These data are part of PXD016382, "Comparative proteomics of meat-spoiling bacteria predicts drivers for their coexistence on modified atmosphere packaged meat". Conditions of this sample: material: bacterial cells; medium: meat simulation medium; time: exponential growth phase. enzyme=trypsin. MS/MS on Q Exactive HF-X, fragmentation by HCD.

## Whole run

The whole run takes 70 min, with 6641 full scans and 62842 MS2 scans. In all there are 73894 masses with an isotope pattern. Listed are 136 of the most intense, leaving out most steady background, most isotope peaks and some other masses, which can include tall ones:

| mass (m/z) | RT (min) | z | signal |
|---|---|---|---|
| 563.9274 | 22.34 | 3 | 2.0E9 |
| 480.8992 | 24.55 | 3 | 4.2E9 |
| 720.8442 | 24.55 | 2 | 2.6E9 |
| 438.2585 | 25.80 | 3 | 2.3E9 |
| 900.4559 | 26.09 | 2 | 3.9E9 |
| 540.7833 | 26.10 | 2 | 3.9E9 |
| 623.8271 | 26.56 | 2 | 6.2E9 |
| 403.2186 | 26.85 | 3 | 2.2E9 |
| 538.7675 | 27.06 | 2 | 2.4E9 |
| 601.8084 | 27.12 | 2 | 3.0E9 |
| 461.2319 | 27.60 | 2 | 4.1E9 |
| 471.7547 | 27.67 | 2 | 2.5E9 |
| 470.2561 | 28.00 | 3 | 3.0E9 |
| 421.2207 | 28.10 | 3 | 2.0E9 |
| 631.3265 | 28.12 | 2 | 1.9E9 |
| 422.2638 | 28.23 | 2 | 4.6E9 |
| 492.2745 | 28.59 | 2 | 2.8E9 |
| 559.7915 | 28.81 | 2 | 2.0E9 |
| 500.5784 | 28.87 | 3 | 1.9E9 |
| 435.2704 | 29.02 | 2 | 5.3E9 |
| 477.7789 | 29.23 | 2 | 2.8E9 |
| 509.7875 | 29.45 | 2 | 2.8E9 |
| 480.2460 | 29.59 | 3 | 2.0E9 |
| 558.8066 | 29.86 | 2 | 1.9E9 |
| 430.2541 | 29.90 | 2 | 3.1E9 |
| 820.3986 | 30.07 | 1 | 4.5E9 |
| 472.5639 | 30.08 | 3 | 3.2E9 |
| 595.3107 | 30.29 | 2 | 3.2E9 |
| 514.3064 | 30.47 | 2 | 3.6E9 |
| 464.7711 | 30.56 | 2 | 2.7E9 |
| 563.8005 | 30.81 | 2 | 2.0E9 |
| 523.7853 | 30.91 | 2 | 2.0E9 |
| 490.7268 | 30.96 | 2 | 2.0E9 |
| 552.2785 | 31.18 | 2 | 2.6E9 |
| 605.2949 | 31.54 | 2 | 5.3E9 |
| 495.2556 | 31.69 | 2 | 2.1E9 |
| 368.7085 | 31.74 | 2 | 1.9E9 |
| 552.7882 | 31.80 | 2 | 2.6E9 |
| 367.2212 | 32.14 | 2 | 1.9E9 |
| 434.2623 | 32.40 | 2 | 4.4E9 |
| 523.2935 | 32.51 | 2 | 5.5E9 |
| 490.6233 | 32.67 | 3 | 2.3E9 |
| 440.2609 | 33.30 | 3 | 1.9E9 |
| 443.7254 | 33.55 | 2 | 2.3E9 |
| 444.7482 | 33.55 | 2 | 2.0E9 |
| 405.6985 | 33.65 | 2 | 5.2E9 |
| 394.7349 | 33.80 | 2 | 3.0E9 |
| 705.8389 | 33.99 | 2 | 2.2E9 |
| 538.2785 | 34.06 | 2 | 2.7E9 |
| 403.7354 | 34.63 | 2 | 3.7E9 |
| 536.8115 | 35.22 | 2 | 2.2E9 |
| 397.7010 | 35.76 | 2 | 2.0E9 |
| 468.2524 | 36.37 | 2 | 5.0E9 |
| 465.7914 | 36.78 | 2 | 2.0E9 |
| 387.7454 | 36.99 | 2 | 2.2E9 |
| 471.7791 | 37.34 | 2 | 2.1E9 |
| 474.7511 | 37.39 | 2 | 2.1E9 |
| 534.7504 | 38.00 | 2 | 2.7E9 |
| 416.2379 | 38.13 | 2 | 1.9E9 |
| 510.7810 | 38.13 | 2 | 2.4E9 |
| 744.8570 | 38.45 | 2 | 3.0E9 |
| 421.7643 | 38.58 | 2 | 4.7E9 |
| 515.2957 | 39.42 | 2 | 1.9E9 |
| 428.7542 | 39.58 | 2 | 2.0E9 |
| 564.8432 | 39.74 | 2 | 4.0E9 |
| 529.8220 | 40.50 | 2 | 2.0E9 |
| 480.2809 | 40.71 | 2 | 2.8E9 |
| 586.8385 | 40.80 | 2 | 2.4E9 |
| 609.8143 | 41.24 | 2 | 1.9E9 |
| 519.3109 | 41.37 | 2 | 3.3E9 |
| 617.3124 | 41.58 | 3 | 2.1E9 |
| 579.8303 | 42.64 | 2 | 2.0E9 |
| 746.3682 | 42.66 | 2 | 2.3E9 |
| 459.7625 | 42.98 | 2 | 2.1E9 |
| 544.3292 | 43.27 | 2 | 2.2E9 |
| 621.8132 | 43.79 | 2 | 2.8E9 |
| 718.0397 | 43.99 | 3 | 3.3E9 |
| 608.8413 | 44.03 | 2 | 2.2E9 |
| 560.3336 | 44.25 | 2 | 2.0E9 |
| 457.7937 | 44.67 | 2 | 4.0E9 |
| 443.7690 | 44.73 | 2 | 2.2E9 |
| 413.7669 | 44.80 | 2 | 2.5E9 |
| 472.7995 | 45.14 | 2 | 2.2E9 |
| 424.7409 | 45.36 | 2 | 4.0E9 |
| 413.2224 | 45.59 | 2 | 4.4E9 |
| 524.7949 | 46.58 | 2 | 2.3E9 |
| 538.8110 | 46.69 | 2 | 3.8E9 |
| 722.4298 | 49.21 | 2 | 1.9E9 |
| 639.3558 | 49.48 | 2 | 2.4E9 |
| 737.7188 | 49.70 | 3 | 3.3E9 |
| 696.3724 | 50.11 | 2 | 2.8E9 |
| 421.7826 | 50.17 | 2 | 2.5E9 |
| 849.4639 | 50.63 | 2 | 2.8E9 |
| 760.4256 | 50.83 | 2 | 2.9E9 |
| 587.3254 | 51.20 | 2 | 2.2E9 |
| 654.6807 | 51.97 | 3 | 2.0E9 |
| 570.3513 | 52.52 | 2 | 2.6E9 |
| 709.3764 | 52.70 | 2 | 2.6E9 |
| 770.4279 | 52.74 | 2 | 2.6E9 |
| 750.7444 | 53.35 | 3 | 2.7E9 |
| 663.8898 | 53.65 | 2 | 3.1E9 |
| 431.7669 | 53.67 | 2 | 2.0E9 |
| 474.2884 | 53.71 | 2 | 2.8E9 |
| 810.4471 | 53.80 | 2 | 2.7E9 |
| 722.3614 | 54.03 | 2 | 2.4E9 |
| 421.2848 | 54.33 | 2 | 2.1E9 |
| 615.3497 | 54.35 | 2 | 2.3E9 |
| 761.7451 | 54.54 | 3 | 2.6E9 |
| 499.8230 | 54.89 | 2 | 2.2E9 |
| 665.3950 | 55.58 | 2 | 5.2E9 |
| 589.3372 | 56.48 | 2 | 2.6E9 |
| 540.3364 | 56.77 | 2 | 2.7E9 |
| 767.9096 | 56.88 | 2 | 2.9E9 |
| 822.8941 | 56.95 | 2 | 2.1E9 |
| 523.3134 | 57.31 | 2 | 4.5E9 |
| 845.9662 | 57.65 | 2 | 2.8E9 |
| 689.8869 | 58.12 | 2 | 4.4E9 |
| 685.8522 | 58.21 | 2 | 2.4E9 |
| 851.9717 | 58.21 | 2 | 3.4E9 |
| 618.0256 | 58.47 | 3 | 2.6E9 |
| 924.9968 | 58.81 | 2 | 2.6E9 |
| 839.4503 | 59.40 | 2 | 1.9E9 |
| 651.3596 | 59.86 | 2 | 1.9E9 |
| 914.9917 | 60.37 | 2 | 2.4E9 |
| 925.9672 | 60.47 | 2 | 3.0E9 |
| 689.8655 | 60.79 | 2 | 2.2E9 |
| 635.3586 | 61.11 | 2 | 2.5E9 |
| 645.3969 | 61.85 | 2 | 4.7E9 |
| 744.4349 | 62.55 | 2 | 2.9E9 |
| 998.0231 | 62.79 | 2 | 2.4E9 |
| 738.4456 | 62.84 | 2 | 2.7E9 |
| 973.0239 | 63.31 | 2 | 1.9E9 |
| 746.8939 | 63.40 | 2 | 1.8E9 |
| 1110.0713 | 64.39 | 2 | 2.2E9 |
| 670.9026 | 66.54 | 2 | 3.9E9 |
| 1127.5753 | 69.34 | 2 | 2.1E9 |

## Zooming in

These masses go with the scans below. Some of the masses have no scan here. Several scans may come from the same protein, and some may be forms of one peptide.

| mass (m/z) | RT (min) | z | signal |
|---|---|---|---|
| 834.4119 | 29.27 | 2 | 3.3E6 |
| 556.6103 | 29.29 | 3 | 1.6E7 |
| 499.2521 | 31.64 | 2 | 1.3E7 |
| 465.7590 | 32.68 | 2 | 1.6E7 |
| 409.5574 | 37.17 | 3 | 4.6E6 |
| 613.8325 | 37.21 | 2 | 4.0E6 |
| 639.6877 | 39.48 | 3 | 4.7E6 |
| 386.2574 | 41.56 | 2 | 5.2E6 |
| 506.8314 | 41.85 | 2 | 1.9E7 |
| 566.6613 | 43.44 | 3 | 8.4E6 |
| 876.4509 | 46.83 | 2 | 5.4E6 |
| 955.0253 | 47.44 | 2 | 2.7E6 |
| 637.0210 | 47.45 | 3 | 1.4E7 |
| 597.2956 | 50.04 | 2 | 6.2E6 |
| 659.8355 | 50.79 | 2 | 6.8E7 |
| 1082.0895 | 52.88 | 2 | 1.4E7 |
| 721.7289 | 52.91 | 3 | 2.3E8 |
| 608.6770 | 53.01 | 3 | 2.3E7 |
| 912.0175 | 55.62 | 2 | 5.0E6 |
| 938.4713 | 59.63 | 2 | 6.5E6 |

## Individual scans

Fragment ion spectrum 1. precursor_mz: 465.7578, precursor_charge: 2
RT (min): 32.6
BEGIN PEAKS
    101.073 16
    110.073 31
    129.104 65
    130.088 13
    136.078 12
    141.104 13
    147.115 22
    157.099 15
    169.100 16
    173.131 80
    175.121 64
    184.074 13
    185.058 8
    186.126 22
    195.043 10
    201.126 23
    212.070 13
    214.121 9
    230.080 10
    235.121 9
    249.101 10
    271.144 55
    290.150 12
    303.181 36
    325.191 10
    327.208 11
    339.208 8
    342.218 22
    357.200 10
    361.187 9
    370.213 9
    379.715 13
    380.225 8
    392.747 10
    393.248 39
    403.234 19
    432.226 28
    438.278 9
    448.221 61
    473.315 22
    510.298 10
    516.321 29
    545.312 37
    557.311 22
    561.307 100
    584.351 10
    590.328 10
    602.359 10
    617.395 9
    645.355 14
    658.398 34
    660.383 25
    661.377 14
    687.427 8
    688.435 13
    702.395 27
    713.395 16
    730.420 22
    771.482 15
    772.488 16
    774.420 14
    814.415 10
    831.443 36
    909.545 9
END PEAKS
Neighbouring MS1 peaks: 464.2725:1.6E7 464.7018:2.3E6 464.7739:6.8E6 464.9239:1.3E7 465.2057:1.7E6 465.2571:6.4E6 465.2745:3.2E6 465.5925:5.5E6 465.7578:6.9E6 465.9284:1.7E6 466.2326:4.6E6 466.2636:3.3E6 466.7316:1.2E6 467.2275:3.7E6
Putative IDs:
- VGNVLSADR (prob. 0.90)
From: Purine nucleoside phosphorylase DeoD-type (deoD, A0AAW9K0Y2)
Peak annotations: 129.104 [a2] | 157.099 [b2] | 175.121 [y1] | 271.144 [b3] | 290.150 [y2] | 327.208 [int(NVL)] | 342.218 [a4] | 361.187 [y3] | 370.213 [b4] | 448.221 [y4] | 561.307 [y5] | 660.383 [y6] | 774.420 [y7] | 814.415 [y8-17] | 831.443 [y8]
Further peaks fit a co-eluting peptide: NNQQHILLEQR (3+), giving 303.181 [y2] | 432.226 [y3] | 545.312 [y4] | 658.398 [y5] | 771.482 [y6]

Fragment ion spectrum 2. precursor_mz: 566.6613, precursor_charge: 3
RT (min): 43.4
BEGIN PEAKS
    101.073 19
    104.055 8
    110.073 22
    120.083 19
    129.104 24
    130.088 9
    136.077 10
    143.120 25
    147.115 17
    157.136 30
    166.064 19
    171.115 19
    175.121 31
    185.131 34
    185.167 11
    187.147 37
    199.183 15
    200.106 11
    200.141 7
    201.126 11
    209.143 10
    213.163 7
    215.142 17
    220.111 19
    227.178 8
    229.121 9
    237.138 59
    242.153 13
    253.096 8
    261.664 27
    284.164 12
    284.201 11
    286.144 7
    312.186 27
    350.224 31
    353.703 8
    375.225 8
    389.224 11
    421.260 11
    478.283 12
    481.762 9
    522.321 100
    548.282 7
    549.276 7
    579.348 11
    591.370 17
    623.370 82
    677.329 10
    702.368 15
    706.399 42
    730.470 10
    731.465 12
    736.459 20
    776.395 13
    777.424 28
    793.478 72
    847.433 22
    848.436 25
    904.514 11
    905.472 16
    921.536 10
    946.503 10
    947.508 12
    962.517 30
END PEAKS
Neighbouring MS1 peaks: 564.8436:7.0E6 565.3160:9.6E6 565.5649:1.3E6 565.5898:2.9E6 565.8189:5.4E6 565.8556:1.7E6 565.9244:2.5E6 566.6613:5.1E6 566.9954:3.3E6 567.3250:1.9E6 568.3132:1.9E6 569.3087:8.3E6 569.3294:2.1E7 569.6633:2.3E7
Putative IDs:
- VHLAGLDAQGITPIHR (prob. 0.99)
From: Ribonuclease HII (rnhB, A0AAW9JYY5)
Peak annotations: 101.073 [imm Q] | 110.073 [imm H] | 143.120 [int(GL-28)] | 157.136 [int(LA-28)] | 171.115 [int(GL)] | 175.121 [y1] | 185.131 [int(LA)] | 187.147 [int(IT-28)] | 200.106 [int(AQ)] | 201.126 [int(LD-28)] | 209.143 [a2] | 215.142 [int(IT)] | 229.121 [int(LD)] | 237.138 [b2] | 242.153 [int(LAG)] | 261.664 [y4^2] | 286.144 [int(GLD)] | 312.186 [y5^2] | 350.224 [b3] | 353.703 [b7^2] | 389.224 [b8^2] | 421.260 [b4] | 478.283 [b5] | 481.762 [b10^2] | 522.321 [y4] | 591.370 [b6] | 623.370 [y5] | 706.399 [b7] | 736.459 [y6] | 777.424 [b8] | 793.478 [y7] | 904.514 [y8-17] | 921.536 [y8] | 962.517 [b10]

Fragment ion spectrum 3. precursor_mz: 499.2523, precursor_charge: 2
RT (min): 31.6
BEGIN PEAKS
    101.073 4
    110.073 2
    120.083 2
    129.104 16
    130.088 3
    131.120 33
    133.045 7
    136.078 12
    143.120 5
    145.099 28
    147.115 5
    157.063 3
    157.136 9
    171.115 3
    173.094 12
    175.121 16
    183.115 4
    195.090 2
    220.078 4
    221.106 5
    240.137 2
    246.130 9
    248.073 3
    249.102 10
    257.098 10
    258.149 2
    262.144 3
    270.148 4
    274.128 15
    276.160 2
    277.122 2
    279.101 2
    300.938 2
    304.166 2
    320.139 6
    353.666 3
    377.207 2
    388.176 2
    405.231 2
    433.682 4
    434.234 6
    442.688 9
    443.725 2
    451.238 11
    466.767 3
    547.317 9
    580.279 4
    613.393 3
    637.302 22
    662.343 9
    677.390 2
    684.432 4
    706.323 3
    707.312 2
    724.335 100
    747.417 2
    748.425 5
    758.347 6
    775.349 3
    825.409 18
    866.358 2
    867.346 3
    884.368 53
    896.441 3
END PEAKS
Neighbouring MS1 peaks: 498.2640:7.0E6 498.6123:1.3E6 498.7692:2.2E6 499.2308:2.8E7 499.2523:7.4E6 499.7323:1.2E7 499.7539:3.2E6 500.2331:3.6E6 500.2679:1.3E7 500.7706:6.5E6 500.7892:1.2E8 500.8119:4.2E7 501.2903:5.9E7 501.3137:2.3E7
Putative IDs:
- TAYDIGTEK (prob. 0.99)
From: Purine nucleoside phosphorylase DeoD-type (deoD, A0AAW9K0Y2)
Peak annotations: 129.104 [y1-18] | 130.088 [y1-17] | 136.078 [imm Y] | 145.099 [a2] | 147.115 [y1] | 173.094 [b2] | 258.149 [y2-18] | 276.160 [y2] | 377.207 [y3] | 434.234 [y4] | 547.317 [y5] | 662.343 [y6] | 825.409 [y7] | 896.441 [y8]
Further peaks fit a co-eluting peptide: IC[+57.0215]SGEFER (2+), giving 175.121 [y1] | 274.128 [b2] | 304.166 [y2] | 451.238 [y3] | 580.279 [y4] | 637.302 [y5] | 724.335 [y6] | 884.368 [y7]

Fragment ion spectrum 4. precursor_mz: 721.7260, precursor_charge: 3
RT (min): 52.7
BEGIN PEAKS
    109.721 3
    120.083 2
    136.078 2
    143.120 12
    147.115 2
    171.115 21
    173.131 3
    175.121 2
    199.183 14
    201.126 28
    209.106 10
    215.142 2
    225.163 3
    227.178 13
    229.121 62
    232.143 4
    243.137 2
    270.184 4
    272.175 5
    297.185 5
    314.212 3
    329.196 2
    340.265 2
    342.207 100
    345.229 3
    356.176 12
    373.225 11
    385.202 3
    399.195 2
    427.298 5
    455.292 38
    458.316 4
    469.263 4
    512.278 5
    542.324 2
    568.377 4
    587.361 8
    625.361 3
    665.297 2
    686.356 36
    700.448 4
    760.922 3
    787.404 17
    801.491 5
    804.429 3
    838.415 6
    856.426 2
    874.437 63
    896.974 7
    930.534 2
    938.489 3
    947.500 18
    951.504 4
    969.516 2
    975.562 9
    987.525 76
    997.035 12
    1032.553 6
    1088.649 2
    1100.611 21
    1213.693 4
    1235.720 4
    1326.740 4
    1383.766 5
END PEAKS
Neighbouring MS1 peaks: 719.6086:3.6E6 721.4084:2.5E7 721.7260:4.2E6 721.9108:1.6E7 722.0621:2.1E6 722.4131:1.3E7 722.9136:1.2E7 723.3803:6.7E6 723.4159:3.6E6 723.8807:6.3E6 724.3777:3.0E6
Putative IDs:
- VAVTGQSHGPELGETIELLGR (prob. 0.99)
From: Glutamate--tRNA ligase (gltX, A0AAW9K4M5)
Peak annotations: 143.120 [a2] | 171.115 [b2] | 175.121 [y1] | 232.143 [y2] | 270.184 [b3] | 345.229 [y3] | 458.316 [y4] | 587.361 [y5] | 700.448 [y6] | 760.922 [y14^2] | 801.491 [y7] | 804.429 [y15^2] | 896.974 [y17^2] | 930.534 [y8] | 938.489 [y18-18^2] | 947.500 [y18^2] | 997.035 [y19^2] | 1032.553 [y20^2] | 1326.740 [y12] | 1383.766 [y13]
Further peaks fit a co-eluting peptide: DILIISTPTDTPR (2+), giving 229.121 [b2] | 272.175 [y2] | 342.207 [b3] | 373.225 [y3] | 455.292 [b4] | 568.377 [b5] | 686.356 [y6] | 787.404 [y7] | 874.437 [y8] | 987.525 [y9] | 1100.611 [y10] | 1213.693 [y11]

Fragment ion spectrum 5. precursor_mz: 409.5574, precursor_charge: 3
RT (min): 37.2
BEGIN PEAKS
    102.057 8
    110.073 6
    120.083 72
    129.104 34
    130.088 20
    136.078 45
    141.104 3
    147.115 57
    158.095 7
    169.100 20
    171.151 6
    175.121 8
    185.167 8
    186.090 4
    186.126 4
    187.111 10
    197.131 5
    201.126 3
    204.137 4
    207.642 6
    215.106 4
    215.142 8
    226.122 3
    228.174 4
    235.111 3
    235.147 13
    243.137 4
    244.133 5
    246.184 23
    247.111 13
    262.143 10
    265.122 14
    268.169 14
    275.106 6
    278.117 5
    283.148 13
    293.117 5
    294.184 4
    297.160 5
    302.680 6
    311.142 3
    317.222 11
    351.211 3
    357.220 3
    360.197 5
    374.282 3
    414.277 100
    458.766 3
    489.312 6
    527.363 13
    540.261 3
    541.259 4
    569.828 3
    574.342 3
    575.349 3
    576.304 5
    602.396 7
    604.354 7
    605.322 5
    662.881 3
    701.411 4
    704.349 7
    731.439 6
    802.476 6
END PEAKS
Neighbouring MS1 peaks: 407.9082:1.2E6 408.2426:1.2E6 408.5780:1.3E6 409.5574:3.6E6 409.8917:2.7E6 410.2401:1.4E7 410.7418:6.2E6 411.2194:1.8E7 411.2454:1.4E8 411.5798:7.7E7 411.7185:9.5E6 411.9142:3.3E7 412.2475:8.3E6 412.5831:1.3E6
Putative IDs:
- FYNAELDKVK (prob. 0.99)
From: Purine nucleoside phosphorylase DeoD-type (deoD, A0AAW9K0Y2)
Peak annotations: 102.057 [imm E] | 120.083 [imm F] | 129.104 [y1-18] | 130.088 [y1-17] | 136.078 [imm Y] | 147.115 [y1] | 228.174 [y2-18] | 246.184 [y2] | 283.148 [a2] | 311.142 [b2] | 357.220 [y6-18^2] | 374.282 [y3] | 458.766 [y8^2] | 489.312 [y4] | 602.396 [y5] | 731.439 [y6] | 802.476 [y7]

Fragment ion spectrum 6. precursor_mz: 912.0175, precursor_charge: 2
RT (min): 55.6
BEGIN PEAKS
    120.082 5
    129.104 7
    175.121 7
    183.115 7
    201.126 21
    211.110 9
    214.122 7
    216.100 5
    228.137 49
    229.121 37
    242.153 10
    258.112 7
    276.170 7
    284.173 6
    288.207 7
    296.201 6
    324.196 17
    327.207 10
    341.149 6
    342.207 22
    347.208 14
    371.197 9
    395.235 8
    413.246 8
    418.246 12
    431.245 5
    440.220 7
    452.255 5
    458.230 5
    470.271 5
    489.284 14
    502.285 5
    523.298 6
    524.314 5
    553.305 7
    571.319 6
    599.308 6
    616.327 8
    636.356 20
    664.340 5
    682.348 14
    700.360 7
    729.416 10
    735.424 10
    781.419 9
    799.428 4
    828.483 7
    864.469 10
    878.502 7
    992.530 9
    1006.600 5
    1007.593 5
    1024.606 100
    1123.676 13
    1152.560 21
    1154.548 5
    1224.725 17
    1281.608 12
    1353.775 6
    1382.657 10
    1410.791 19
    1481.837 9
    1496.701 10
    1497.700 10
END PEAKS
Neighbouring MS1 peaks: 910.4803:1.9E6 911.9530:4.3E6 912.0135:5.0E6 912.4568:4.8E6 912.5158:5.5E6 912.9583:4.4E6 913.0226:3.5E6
Putative IDs:
- EVLAGETVPVVLNAFHK (prob. 0.99)
From: Glutamate--tRNA ligase (gltX, A0AAW9K4M5)
Peak annotations: 120.082 [imm F] | 129.104 [y1-18] | 201.126 [a2] | 211.110 [b2-18] | 228.137 [int(LN)] | 229.121 [b2] | 242.153 [int(LAG)] | 258.112 [int(AGE)] | 284.173 [y2] | 296.201 [int(VPV)] | 324.196 [b3-18] | 327.207 [int(VLN)] | 342.207 [b3] | 371.197 [int(LAGE)] | 395.235 [b4-18] | 413.246 [b4] | 431.245 [y3] | 452.255 [b5-18] | 470.271 [b5] | 502.285 [y4] | 571.319 [a6] | 599.308 [b6] | 616.327 [y5] | 682.348 [b7-18] | 700.360 [b7] | 729.416 [y6] | 781.419 [b8-18] | 799.428 [b8] | 828.483 [y7] | 1024.606 [y9] | 1123.676 [y10] | 1224.725 [y11] | 1353.775 [y12] | 1410.791 [y13] | 1481.837 [y14]

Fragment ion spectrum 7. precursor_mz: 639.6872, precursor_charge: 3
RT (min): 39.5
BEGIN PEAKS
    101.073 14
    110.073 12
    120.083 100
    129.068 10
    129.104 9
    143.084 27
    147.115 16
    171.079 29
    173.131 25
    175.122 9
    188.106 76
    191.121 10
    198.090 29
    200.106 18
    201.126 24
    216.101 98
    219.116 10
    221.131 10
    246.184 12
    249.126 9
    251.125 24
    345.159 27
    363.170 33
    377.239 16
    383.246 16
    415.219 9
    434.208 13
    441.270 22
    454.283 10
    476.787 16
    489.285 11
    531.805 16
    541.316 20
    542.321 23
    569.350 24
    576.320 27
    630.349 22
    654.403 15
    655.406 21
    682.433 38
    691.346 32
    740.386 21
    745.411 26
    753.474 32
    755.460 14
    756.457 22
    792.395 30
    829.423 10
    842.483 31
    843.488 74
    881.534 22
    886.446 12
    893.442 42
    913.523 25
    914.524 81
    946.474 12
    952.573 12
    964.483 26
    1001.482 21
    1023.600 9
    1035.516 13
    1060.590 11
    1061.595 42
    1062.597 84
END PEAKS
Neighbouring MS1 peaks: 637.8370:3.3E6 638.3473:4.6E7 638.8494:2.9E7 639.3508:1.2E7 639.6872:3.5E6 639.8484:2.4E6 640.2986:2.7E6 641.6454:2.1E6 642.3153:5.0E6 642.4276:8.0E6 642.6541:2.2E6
Putative IDs:
- VRDVVLAQAATTDSSINR with an M+1 precursor (prob. 0.99)
From: Purine nucleoside phosphorylase DeoD-type (deoD, A0AAW9K0Y2)
Peak annotations: 101.073 [imm Q] | 120.083 [b2-17^2] | 175.122 [y1] | 377.239 [b7^2] | 441.270 [b8^2] | 476.787 [b9^2] | 489.285 [y4] | 569.350 [b5] | 576.320 [y5] | 682.433 [b6] | 691.346 [y6] | 753.474 [b7] | 792.395 [y7] | 881.534 [b8] | 893.442 [y8] | 946.474 [y9-18] | 952.573 [b9] | 964.483 [y9] | 1023.600 [b10] | 1035.516 [y10]

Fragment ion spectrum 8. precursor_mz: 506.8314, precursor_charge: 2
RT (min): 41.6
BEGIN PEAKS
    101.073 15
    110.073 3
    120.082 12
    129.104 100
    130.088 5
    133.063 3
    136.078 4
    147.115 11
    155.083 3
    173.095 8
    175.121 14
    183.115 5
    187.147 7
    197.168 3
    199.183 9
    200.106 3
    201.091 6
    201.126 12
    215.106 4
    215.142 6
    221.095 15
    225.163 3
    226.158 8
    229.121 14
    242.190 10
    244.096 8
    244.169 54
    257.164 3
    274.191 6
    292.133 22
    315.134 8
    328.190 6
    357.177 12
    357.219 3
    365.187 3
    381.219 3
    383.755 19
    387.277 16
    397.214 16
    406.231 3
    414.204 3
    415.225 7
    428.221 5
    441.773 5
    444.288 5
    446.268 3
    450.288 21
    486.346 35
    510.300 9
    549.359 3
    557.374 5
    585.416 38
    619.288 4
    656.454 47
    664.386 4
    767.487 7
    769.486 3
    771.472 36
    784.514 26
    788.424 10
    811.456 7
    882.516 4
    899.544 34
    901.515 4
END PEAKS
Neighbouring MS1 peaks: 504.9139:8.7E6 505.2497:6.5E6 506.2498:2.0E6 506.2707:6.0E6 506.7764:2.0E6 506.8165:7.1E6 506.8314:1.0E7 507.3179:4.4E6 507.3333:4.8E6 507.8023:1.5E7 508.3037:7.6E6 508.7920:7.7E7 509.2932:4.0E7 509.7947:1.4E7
Putative IDs:
- LKDVLSIPK (prob. 0.99)
From: Phage tail tip lysozyme (RAK27_08505, A0AAW9JQF9)
Peak annotations: 129.104 [y1-18] | 130.088 [y1-17] | 147.115 [y1] | 225.163 [b2-17] | 226.158 [y2-18] | 242.190 [b2] | 244.169 [y2] | 328.190 [int(DVL)] | 357.219 [b3] | 415.225 [int(DVLS)] | 441.773 [y8-17^2] | 444.288 [y4] | 450.288 [y8^2] | 557.374 [y5] | 769.486 [b7] | 771.472 [y7]
Further peaks fit a co-eluting peptide: IDQAVVIVR (2+), giving 175.121 [y1] | 229.121 [b2] | 274.191 [y2] | 387.277 [y3] | 428.221 [b4] | 486.346 [y4] | 585.416 [y5] | 656.454 [y6] | 784.514 [y7] | 899.544 [y8]

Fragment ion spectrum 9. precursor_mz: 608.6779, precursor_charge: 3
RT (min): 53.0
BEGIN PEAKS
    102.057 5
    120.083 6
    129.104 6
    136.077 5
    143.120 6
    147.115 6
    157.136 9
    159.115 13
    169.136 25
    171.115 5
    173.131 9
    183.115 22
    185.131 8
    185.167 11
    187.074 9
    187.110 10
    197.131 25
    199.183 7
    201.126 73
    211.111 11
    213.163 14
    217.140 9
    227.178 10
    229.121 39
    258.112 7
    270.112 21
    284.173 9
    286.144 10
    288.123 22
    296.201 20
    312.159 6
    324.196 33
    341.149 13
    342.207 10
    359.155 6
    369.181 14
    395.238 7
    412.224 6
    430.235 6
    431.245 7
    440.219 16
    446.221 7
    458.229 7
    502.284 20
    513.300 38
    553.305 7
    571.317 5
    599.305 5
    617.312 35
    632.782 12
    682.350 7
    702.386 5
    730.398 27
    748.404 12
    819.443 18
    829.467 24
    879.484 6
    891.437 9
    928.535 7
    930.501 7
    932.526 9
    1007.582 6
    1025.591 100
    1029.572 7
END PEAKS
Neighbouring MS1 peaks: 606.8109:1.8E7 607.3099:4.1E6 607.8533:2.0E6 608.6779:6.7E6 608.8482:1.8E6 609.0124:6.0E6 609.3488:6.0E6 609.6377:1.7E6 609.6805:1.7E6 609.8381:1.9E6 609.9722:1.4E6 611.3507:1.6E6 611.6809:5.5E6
Relative to scan 6, the neutral mass is about 0.99 Da heavier. Shared peaks include that scan's b2, b3, b6, y2, y3 and y4. Shifted by that mass: scan 6's y5 to 617.312, y6 to 730.398, y7 to 829.467, y9 to 1025.591.
Putative IDs:
- EVLAGETVPVVLN[+0.9840]AFHK (prob. 0.99)
From: Glutamate--tRNA ligase (gltX, A0AAW9K4M5)
Peak annotations: 102.057 [a1] | 120.083 [imm F] | 129.104 [y1-18] | 147.115 [y1] | 157.136 [int(LA-28)] | 169.136 [int(VP-28)] | 185.131 [int(LA)] | 185.167 [int(VL-28)] | 187.074 [int(GE)] | 197.131 [int(VP)] | 201.126 [a2] | 211.111 [b2-18] | 213.163 [int(VL)] | 229.121 [b2] | 258.112 [int(AGE)] | 270.112 [int(GET-18)] | 284.173 [y2] | 288.123 [int(GET)] | 296.201 [int(VPV)] | 324.196 [b3-18] | 342.207 [b3] | 395.238 [b4-18] | 431.245 [y3] | 502.284 [y4] | 513.300 [y9^2] | 571.317 [a6] | 599.305 [b6] | 617.312 [y5] | 682.350 [b7-18] | 730.398 [y6] | 829.467 [y7] | 928.535 [y8] | 1025.591 [y9]

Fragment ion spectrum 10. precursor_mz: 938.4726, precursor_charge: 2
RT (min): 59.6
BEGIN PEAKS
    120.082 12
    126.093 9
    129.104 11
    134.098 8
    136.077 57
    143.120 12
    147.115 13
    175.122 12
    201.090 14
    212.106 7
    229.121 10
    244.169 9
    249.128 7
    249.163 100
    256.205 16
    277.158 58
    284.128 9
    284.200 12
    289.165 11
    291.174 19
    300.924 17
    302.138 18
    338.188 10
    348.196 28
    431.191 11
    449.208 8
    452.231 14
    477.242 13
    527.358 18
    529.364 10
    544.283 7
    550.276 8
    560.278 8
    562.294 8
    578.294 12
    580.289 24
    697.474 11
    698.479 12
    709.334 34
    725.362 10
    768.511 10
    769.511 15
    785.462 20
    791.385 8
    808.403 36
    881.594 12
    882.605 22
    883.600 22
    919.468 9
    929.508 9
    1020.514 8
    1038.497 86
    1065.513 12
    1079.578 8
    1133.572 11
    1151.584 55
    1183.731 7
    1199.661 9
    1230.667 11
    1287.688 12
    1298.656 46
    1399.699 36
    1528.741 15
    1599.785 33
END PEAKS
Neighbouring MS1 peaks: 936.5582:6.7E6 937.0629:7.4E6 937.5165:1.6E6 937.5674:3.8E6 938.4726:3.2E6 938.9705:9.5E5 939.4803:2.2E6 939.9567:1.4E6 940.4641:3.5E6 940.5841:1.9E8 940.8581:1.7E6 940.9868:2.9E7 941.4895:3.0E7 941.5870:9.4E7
Putative IDs:
- YIAETFLTEVEQYNR (prob. 0.99)
From: Purine nucleoside phosphorylase DeoD-type (deoD, A0AAW9K0Y2)
Peak annotations: 120.082 [imm F] | 136.077 [imm Y] | 175.122 [y1] | 201.090 [int(AE)] | 229.121 [int(EV)] | 249.128 [int(TF)] | 249.163 [a2] | 277.158 [b2] | 284.128 [int(AET-18)] | 289.165 [y2] | 302.138 [int(AET)] | 348.196 [b3] | 449.208 [int(AETF)] | 452.231 [y3] | 477.242 [b4] | 560.278 [b5-18] | 578.294 [b5] | 580.289 [y4] | 709.334 [y5] | 725.362 [b6] | 791.385 [y13-18^2] | 808.403 [y6] | 1038.497 [y8] | 1133.572 [y9-18] | 1151.584 [y9] | 1298.656 [y10] | 1399.699 [y11] | 1528.741 [y12] | 1599.785 [y13]

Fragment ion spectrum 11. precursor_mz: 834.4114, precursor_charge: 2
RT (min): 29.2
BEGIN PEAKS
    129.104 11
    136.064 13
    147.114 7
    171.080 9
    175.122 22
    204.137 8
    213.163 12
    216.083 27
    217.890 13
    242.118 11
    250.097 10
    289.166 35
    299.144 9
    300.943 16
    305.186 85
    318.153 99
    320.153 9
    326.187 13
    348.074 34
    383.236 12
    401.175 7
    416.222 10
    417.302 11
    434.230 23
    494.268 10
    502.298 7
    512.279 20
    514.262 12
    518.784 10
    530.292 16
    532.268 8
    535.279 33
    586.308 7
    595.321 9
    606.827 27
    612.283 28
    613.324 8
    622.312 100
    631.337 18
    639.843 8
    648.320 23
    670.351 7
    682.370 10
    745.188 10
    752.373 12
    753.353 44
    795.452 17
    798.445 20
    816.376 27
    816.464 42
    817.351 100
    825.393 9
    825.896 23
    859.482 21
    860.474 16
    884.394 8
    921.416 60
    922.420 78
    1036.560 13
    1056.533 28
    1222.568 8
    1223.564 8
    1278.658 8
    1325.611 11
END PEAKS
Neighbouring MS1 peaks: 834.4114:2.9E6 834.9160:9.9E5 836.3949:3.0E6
Putative IDs:
- YYERPYNPNQPAR (prob. 0.90)
From: Phage tail tip lysozyme (RAK27_08505, A0AAW9JQF9)
Peak annotations: 175.122 [y1] | 299.144 [a2] | 326.187 [y3-17] | 606.827 [y10^2] | 612.283 [b4] | 682.370 [y6] | 825.393 [prec-18^2] | 825.896 [prec-17^2] | 1056.533 [y9] | 1325.611 [b10]

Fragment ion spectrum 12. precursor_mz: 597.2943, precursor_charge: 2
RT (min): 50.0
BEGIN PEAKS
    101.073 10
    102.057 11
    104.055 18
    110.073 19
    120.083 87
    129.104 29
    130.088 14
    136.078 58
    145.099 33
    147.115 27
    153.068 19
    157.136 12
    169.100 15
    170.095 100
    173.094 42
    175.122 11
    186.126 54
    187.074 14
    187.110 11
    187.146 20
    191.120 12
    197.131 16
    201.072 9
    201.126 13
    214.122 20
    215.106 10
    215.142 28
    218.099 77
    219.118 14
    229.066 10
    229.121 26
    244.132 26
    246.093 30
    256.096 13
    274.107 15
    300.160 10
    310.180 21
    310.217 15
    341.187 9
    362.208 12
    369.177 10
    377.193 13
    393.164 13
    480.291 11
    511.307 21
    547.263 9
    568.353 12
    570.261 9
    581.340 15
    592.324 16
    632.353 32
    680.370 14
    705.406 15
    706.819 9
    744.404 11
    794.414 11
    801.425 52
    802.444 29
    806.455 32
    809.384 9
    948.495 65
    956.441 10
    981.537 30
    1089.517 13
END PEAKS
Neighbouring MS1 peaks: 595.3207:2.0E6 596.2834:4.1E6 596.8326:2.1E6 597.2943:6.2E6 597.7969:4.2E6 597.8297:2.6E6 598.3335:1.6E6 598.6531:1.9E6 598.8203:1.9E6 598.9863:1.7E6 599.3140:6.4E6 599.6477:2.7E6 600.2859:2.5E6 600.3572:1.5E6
Putative IDs:
- NMFGYTGLYK (prob. 0.99)
From: Purine nucleoside phosphorylase DeoD-type (deoD, A0AAW9K0Y2)
Peak annotations: 104.055 [imm M] | 120.083 [imm F] | 129.104 [y1-18] | 130.088 [y1-17] | 136.078 [imm Y] | 147.115 [y1] | 218.099 [a2] | 229.066 [b2-17] | 246.093 [b2] | 310.180 [y2] | 393.164 [b3] | 480.291 [y4] | 581.340 [y5] | 744.404 [y6] | 801.425 [y7] | 948.495 [y8]

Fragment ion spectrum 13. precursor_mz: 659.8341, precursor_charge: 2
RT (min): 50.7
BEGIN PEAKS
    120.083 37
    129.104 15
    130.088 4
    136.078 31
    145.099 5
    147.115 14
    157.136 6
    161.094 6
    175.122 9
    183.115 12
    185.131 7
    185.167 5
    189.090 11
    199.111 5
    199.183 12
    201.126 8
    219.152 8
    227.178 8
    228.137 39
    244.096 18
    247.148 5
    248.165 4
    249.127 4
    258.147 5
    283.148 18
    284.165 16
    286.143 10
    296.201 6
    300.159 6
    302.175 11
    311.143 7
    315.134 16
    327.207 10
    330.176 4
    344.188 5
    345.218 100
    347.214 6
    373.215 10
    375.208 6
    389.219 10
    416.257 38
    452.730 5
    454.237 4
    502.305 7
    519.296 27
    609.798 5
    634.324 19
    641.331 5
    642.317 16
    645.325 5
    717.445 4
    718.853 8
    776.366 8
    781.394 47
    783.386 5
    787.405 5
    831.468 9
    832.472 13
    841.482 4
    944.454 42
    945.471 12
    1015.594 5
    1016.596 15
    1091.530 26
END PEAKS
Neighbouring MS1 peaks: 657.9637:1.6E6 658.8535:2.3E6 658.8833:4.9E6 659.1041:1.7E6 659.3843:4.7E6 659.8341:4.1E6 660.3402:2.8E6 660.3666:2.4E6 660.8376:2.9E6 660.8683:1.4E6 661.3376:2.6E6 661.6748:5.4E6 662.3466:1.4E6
Putative IDs:
- GAVFYFDGTSVR (prob. 0.99)
From: Phage tail tip lysozyme (RAK27_08505, A0AAW9JQF9)
Peak annotations: 120.083 [imm F] | 136.078 [imm Y] | 175.122 [y1] | 228.137 [b3] | 347.214 [a4] | 375.208 [b4] | 519.296 [y5] | 634.324 [y6] | 781.394 [y7] | 944.454 [y8] | 1091.530 [y9]

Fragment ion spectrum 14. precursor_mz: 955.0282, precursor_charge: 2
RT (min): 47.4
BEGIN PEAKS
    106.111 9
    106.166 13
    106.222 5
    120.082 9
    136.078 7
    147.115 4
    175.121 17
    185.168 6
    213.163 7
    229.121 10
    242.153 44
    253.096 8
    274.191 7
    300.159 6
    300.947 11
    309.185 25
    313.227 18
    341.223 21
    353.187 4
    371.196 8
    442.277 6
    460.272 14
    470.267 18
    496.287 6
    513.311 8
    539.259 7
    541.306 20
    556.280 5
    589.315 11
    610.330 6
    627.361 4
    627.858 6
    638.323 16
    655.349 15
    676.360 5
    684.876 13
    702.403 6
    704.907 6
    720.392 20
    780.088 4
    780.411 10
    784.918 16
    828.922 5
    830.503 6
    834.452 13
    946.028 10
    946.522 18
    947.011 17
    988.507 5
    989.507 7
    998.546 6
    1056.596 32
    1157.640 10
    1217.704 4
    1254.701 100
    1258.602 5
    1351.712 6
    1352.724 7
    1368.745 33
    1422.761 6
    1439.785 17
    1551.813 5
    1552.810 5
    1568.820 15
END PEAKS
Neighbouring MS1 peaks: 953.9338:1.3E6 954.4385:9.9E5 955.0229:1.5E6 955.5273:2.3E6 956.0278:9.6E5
Putative IDs:
- AGLVEANPTPEKIEWVR (prob. 0.99)
From: Glutamate--tRNA ligase (gltX, A0AAW9K4M5)
Peak annotations: 175.121 [y1] | 185.168 [int(LV-28)] | 213.163 [int(LV)] | 229.121 [int(VE)] | 242.153 [b3] | 274.191 [y2] | 300.159 [int(VEA)] | 313.227 [a4] | 341.223 [b4] | 460.272 [y3] | 470.267 [b5] | 513.311 [a6] | 541.306 [b6] | 589.315 [y4] | 627.858 [y10^2] | 638.323 [b7-17] | 655.349 [b7] | 676.360 [y11-17^2] | 684.876 [y11^2] | 702.403 [y5] | 720.392 [y12^2] | 784.918 [y13^2] | 830.503 [y6] | 834.452 [y14^2] | 946.028 [prec-18^2] | 946.522 [prec-18^2 M+1] | 1056.596 [y8] | 1157.640 [y9] | 1254.701 [y10] | 1351.712 [y11-17] | 1352.724 [y11-17 M+1] | 1368.745 [y11] | 1422.761 [y12-17] | 1439.785 [y12] | 1551.813 [y13-17] | 1552.810 [y13-17 M+1] | 1568.820 [y13]

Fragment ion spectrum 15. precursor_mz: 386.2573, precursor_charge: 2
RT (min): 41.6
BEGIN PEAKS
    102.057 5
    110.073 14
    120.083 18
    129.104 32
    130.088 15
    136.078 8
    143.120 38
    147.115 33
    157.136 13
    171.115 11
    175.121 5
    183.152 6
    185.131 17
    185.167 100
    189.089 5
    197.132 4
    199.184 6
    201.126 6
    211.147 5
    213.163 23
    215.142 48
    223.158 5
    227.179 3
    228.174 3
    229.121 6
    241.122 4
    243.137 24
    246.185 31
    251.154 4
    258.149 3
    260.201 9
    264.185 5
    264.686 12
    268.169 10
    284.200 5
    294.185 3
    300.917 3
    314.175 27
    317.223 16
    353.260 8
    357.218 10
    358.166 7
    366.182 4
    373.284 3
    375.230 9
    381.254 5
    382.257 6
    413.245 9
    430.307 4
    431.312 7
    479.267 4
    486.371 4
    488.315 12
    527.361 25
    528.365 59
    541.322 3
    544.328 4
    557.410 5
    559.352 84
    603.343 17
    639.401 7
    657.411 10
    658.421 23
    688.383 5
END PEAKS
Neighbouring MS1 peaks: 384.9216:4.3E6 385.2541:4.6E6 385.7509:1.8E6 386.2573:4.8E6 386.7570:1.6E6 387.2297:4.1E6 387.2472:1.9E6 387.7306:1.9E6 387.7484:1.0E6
Putative IDs:
- LVALEVK (prob. 0.98)
From: Ribonuclease HII (rnhB, A0AAW9JYY5)
Peak annotations: 102.057 [imm E] | 129.104 [y1-18] | 130.088 [y1-17] | 147.115 [y1] | 185.167 [a2] | 213.163 [b2] | 228.174 [y2-18] | 246.185 [y2] | 284.200 [b3] | 314.175 [int(ALE)] | 357.218 [y3-18] | 375.230 [y3] | 413.245 [int(VALE)] | 488.315 [y4] | 559.352 [y5] | 658.421 [y6]

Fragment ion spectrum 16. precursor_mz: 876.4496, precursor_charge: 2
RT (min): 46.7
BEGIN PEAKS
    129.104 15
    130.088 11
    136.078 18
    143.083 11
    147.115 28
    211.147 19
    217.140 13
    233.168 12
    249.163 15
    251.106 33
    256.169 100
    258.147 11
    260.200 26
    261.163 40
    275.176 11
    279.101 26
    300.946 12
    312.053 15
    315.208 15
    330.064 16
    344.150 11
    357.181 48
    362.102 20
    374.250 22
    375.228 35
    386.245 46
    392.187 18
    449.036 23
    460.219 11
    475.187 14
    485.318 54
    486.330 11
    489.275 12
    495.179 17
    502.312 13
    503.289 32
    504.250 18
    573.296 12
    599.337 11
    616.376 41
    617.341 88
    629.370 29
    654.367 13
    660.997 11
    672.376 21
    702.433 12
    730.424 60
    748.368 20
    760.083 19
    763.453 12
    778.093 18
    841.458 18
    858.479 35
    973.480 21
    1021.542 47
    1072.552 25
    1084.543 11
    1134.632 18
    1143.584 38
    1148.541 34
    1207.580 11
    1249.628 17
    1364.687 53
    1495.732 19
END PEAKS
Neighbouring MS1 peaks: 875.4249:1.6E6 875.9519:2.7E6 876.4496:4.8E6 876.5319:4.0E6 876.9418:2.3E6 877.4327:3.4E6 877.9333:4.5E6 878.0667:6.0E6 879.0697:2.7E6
Putative IDs: no confident match

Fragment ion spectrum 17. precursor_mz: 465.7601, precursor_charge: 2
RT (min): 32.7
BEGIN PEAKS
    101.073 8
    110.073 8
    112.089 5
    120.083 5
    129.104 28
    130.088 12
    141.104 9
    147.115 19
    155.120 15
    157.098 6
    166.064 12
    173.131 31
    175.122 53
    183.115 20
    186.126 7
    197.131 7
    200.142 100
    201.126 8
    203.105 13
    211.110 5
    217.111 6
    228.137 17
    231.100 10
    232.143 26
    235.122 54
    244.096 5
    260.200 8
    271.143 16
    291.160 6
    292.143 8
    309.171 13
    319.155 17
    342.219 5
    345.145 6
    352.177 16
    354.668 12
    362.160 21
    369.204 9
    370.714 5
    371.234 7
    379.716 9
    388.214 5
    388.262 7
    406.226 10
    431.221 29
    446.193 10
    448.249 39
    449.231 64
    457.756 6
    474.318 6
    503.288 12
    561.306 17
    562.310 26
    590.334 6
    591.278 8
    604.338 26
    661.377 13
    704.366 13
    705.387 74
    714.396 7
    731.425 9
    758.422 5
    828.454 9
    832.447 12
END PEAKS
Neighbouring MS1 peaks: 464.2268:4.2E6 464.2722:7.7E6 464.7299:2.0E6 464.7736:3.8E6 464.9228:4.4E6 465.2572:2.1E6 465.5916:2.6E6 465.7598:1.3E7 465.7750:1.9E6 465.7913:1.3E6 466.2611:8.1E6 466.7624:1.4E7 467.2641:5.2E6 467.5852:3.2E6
The same precursor as scan 1 and at about the same time. Shared peaks include scan 1's b2, b3, y1 and y5.
Putative IDs:
- VGNVLSADR (prob. 0.90)
From: Purine nucleoside phosphorylase DeoD-type (deoD, A0AAW9K0Y2)
Peak annotations: 129.104 [a2] | 157.098 [b2] | 175.122 [y1] | 271.143 [b3] | 561.306 [y5]

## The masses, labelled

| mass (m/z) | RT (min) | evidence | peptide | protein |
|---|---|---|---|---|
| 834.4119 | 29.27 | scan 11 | YYERPYNPNQPAR | Phage tail tip lysozyme (A0AAW9JQF9) |
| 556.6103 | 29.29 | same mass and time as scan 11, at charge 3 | YYERPYNPNQPAR | Phage tail tip lysozyme (A0AAW9JQF9) |
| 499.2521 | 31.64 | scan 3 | TAYDIGTEK | deoD |
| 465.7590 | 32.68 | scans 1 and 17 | VGNVLSADR | deoD |
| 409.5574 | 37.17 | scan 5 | FYNAELDKVK | deoD |
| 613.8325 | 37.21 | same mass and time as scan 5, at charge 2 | FYNAELDKVK | deoD |
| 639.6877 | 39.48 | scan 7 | VRDVVLAQAATTDSSINR with an M+1 precursor | deoD |
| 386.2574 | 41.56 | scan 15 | LVALEVK | rnhB |
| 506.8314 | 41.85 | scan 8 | LKDVLSIPK | Phage tail tip lysozyme (A0AAW9JQF9) |
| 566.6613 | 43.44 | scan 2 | VHLAGLDAQGITPIHR | rnhB |
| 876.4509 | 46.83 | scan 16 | unknown | - |
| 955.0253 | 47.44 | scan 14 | AGLVEANPTPEKIEWVR | gltX |
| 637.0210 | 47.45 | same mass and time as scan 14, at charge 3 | AGLVEANPTPEKIEWVR | gltX |
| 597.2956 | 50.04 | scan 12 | NMFGYTGLYK | deoD |
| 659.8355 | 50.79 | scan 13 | GAVFYFDGTSVR | Phage tail tip lysozyme (A0AAW9JQF9) |
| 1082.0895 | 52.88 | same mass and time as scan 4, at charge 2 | VAVTGQSHGPELGETIELLGR | gltX |
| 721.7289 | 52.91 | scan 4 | VAVTGQSHGPELGETIELLGR | gltX |
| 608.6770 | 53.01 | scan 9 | EVLAGETVPVVLN[+0.9840]AFHK | gltX |
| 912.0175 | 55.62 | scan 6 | EVLAGETVPVVLNAFHK | gltX |
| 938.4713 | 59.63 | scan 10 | YIAETFLTEVEQYNR | deoD |

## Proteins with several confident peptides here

- Scans 1, 3, 5, 7, 10, 12 and 17: 6 peptides of Purine nucleoside phosphorylase DeoD-type (deoD, A0AAW9K0Y2). These scans cover residues 27-41, 44-53, 100-117, 137-145 and 151-169 of its 236 residues.
- Scans 2 and 15: 2 peptides of Ribonuclease HII (rnhB, A0AAW9JYY5). These scans cover residues 50-56 and 231-246 of its 261 residues.
- Scans 4, 6, 9 and 14: 3 peptides of Glutamate--tRNA ligase (gltX, A0AAW9K4M5). These scans cover residues 350-366, 402-418 and 455-475 of its 490 residues.
- Scans 8, 11 and 13: 3 peptides of Phage tail tip lysozyme (RAK27_08505, A0AAW9JQF9). These scans cover residues 124-136, 174-185 and 223-231 of its 233 residues.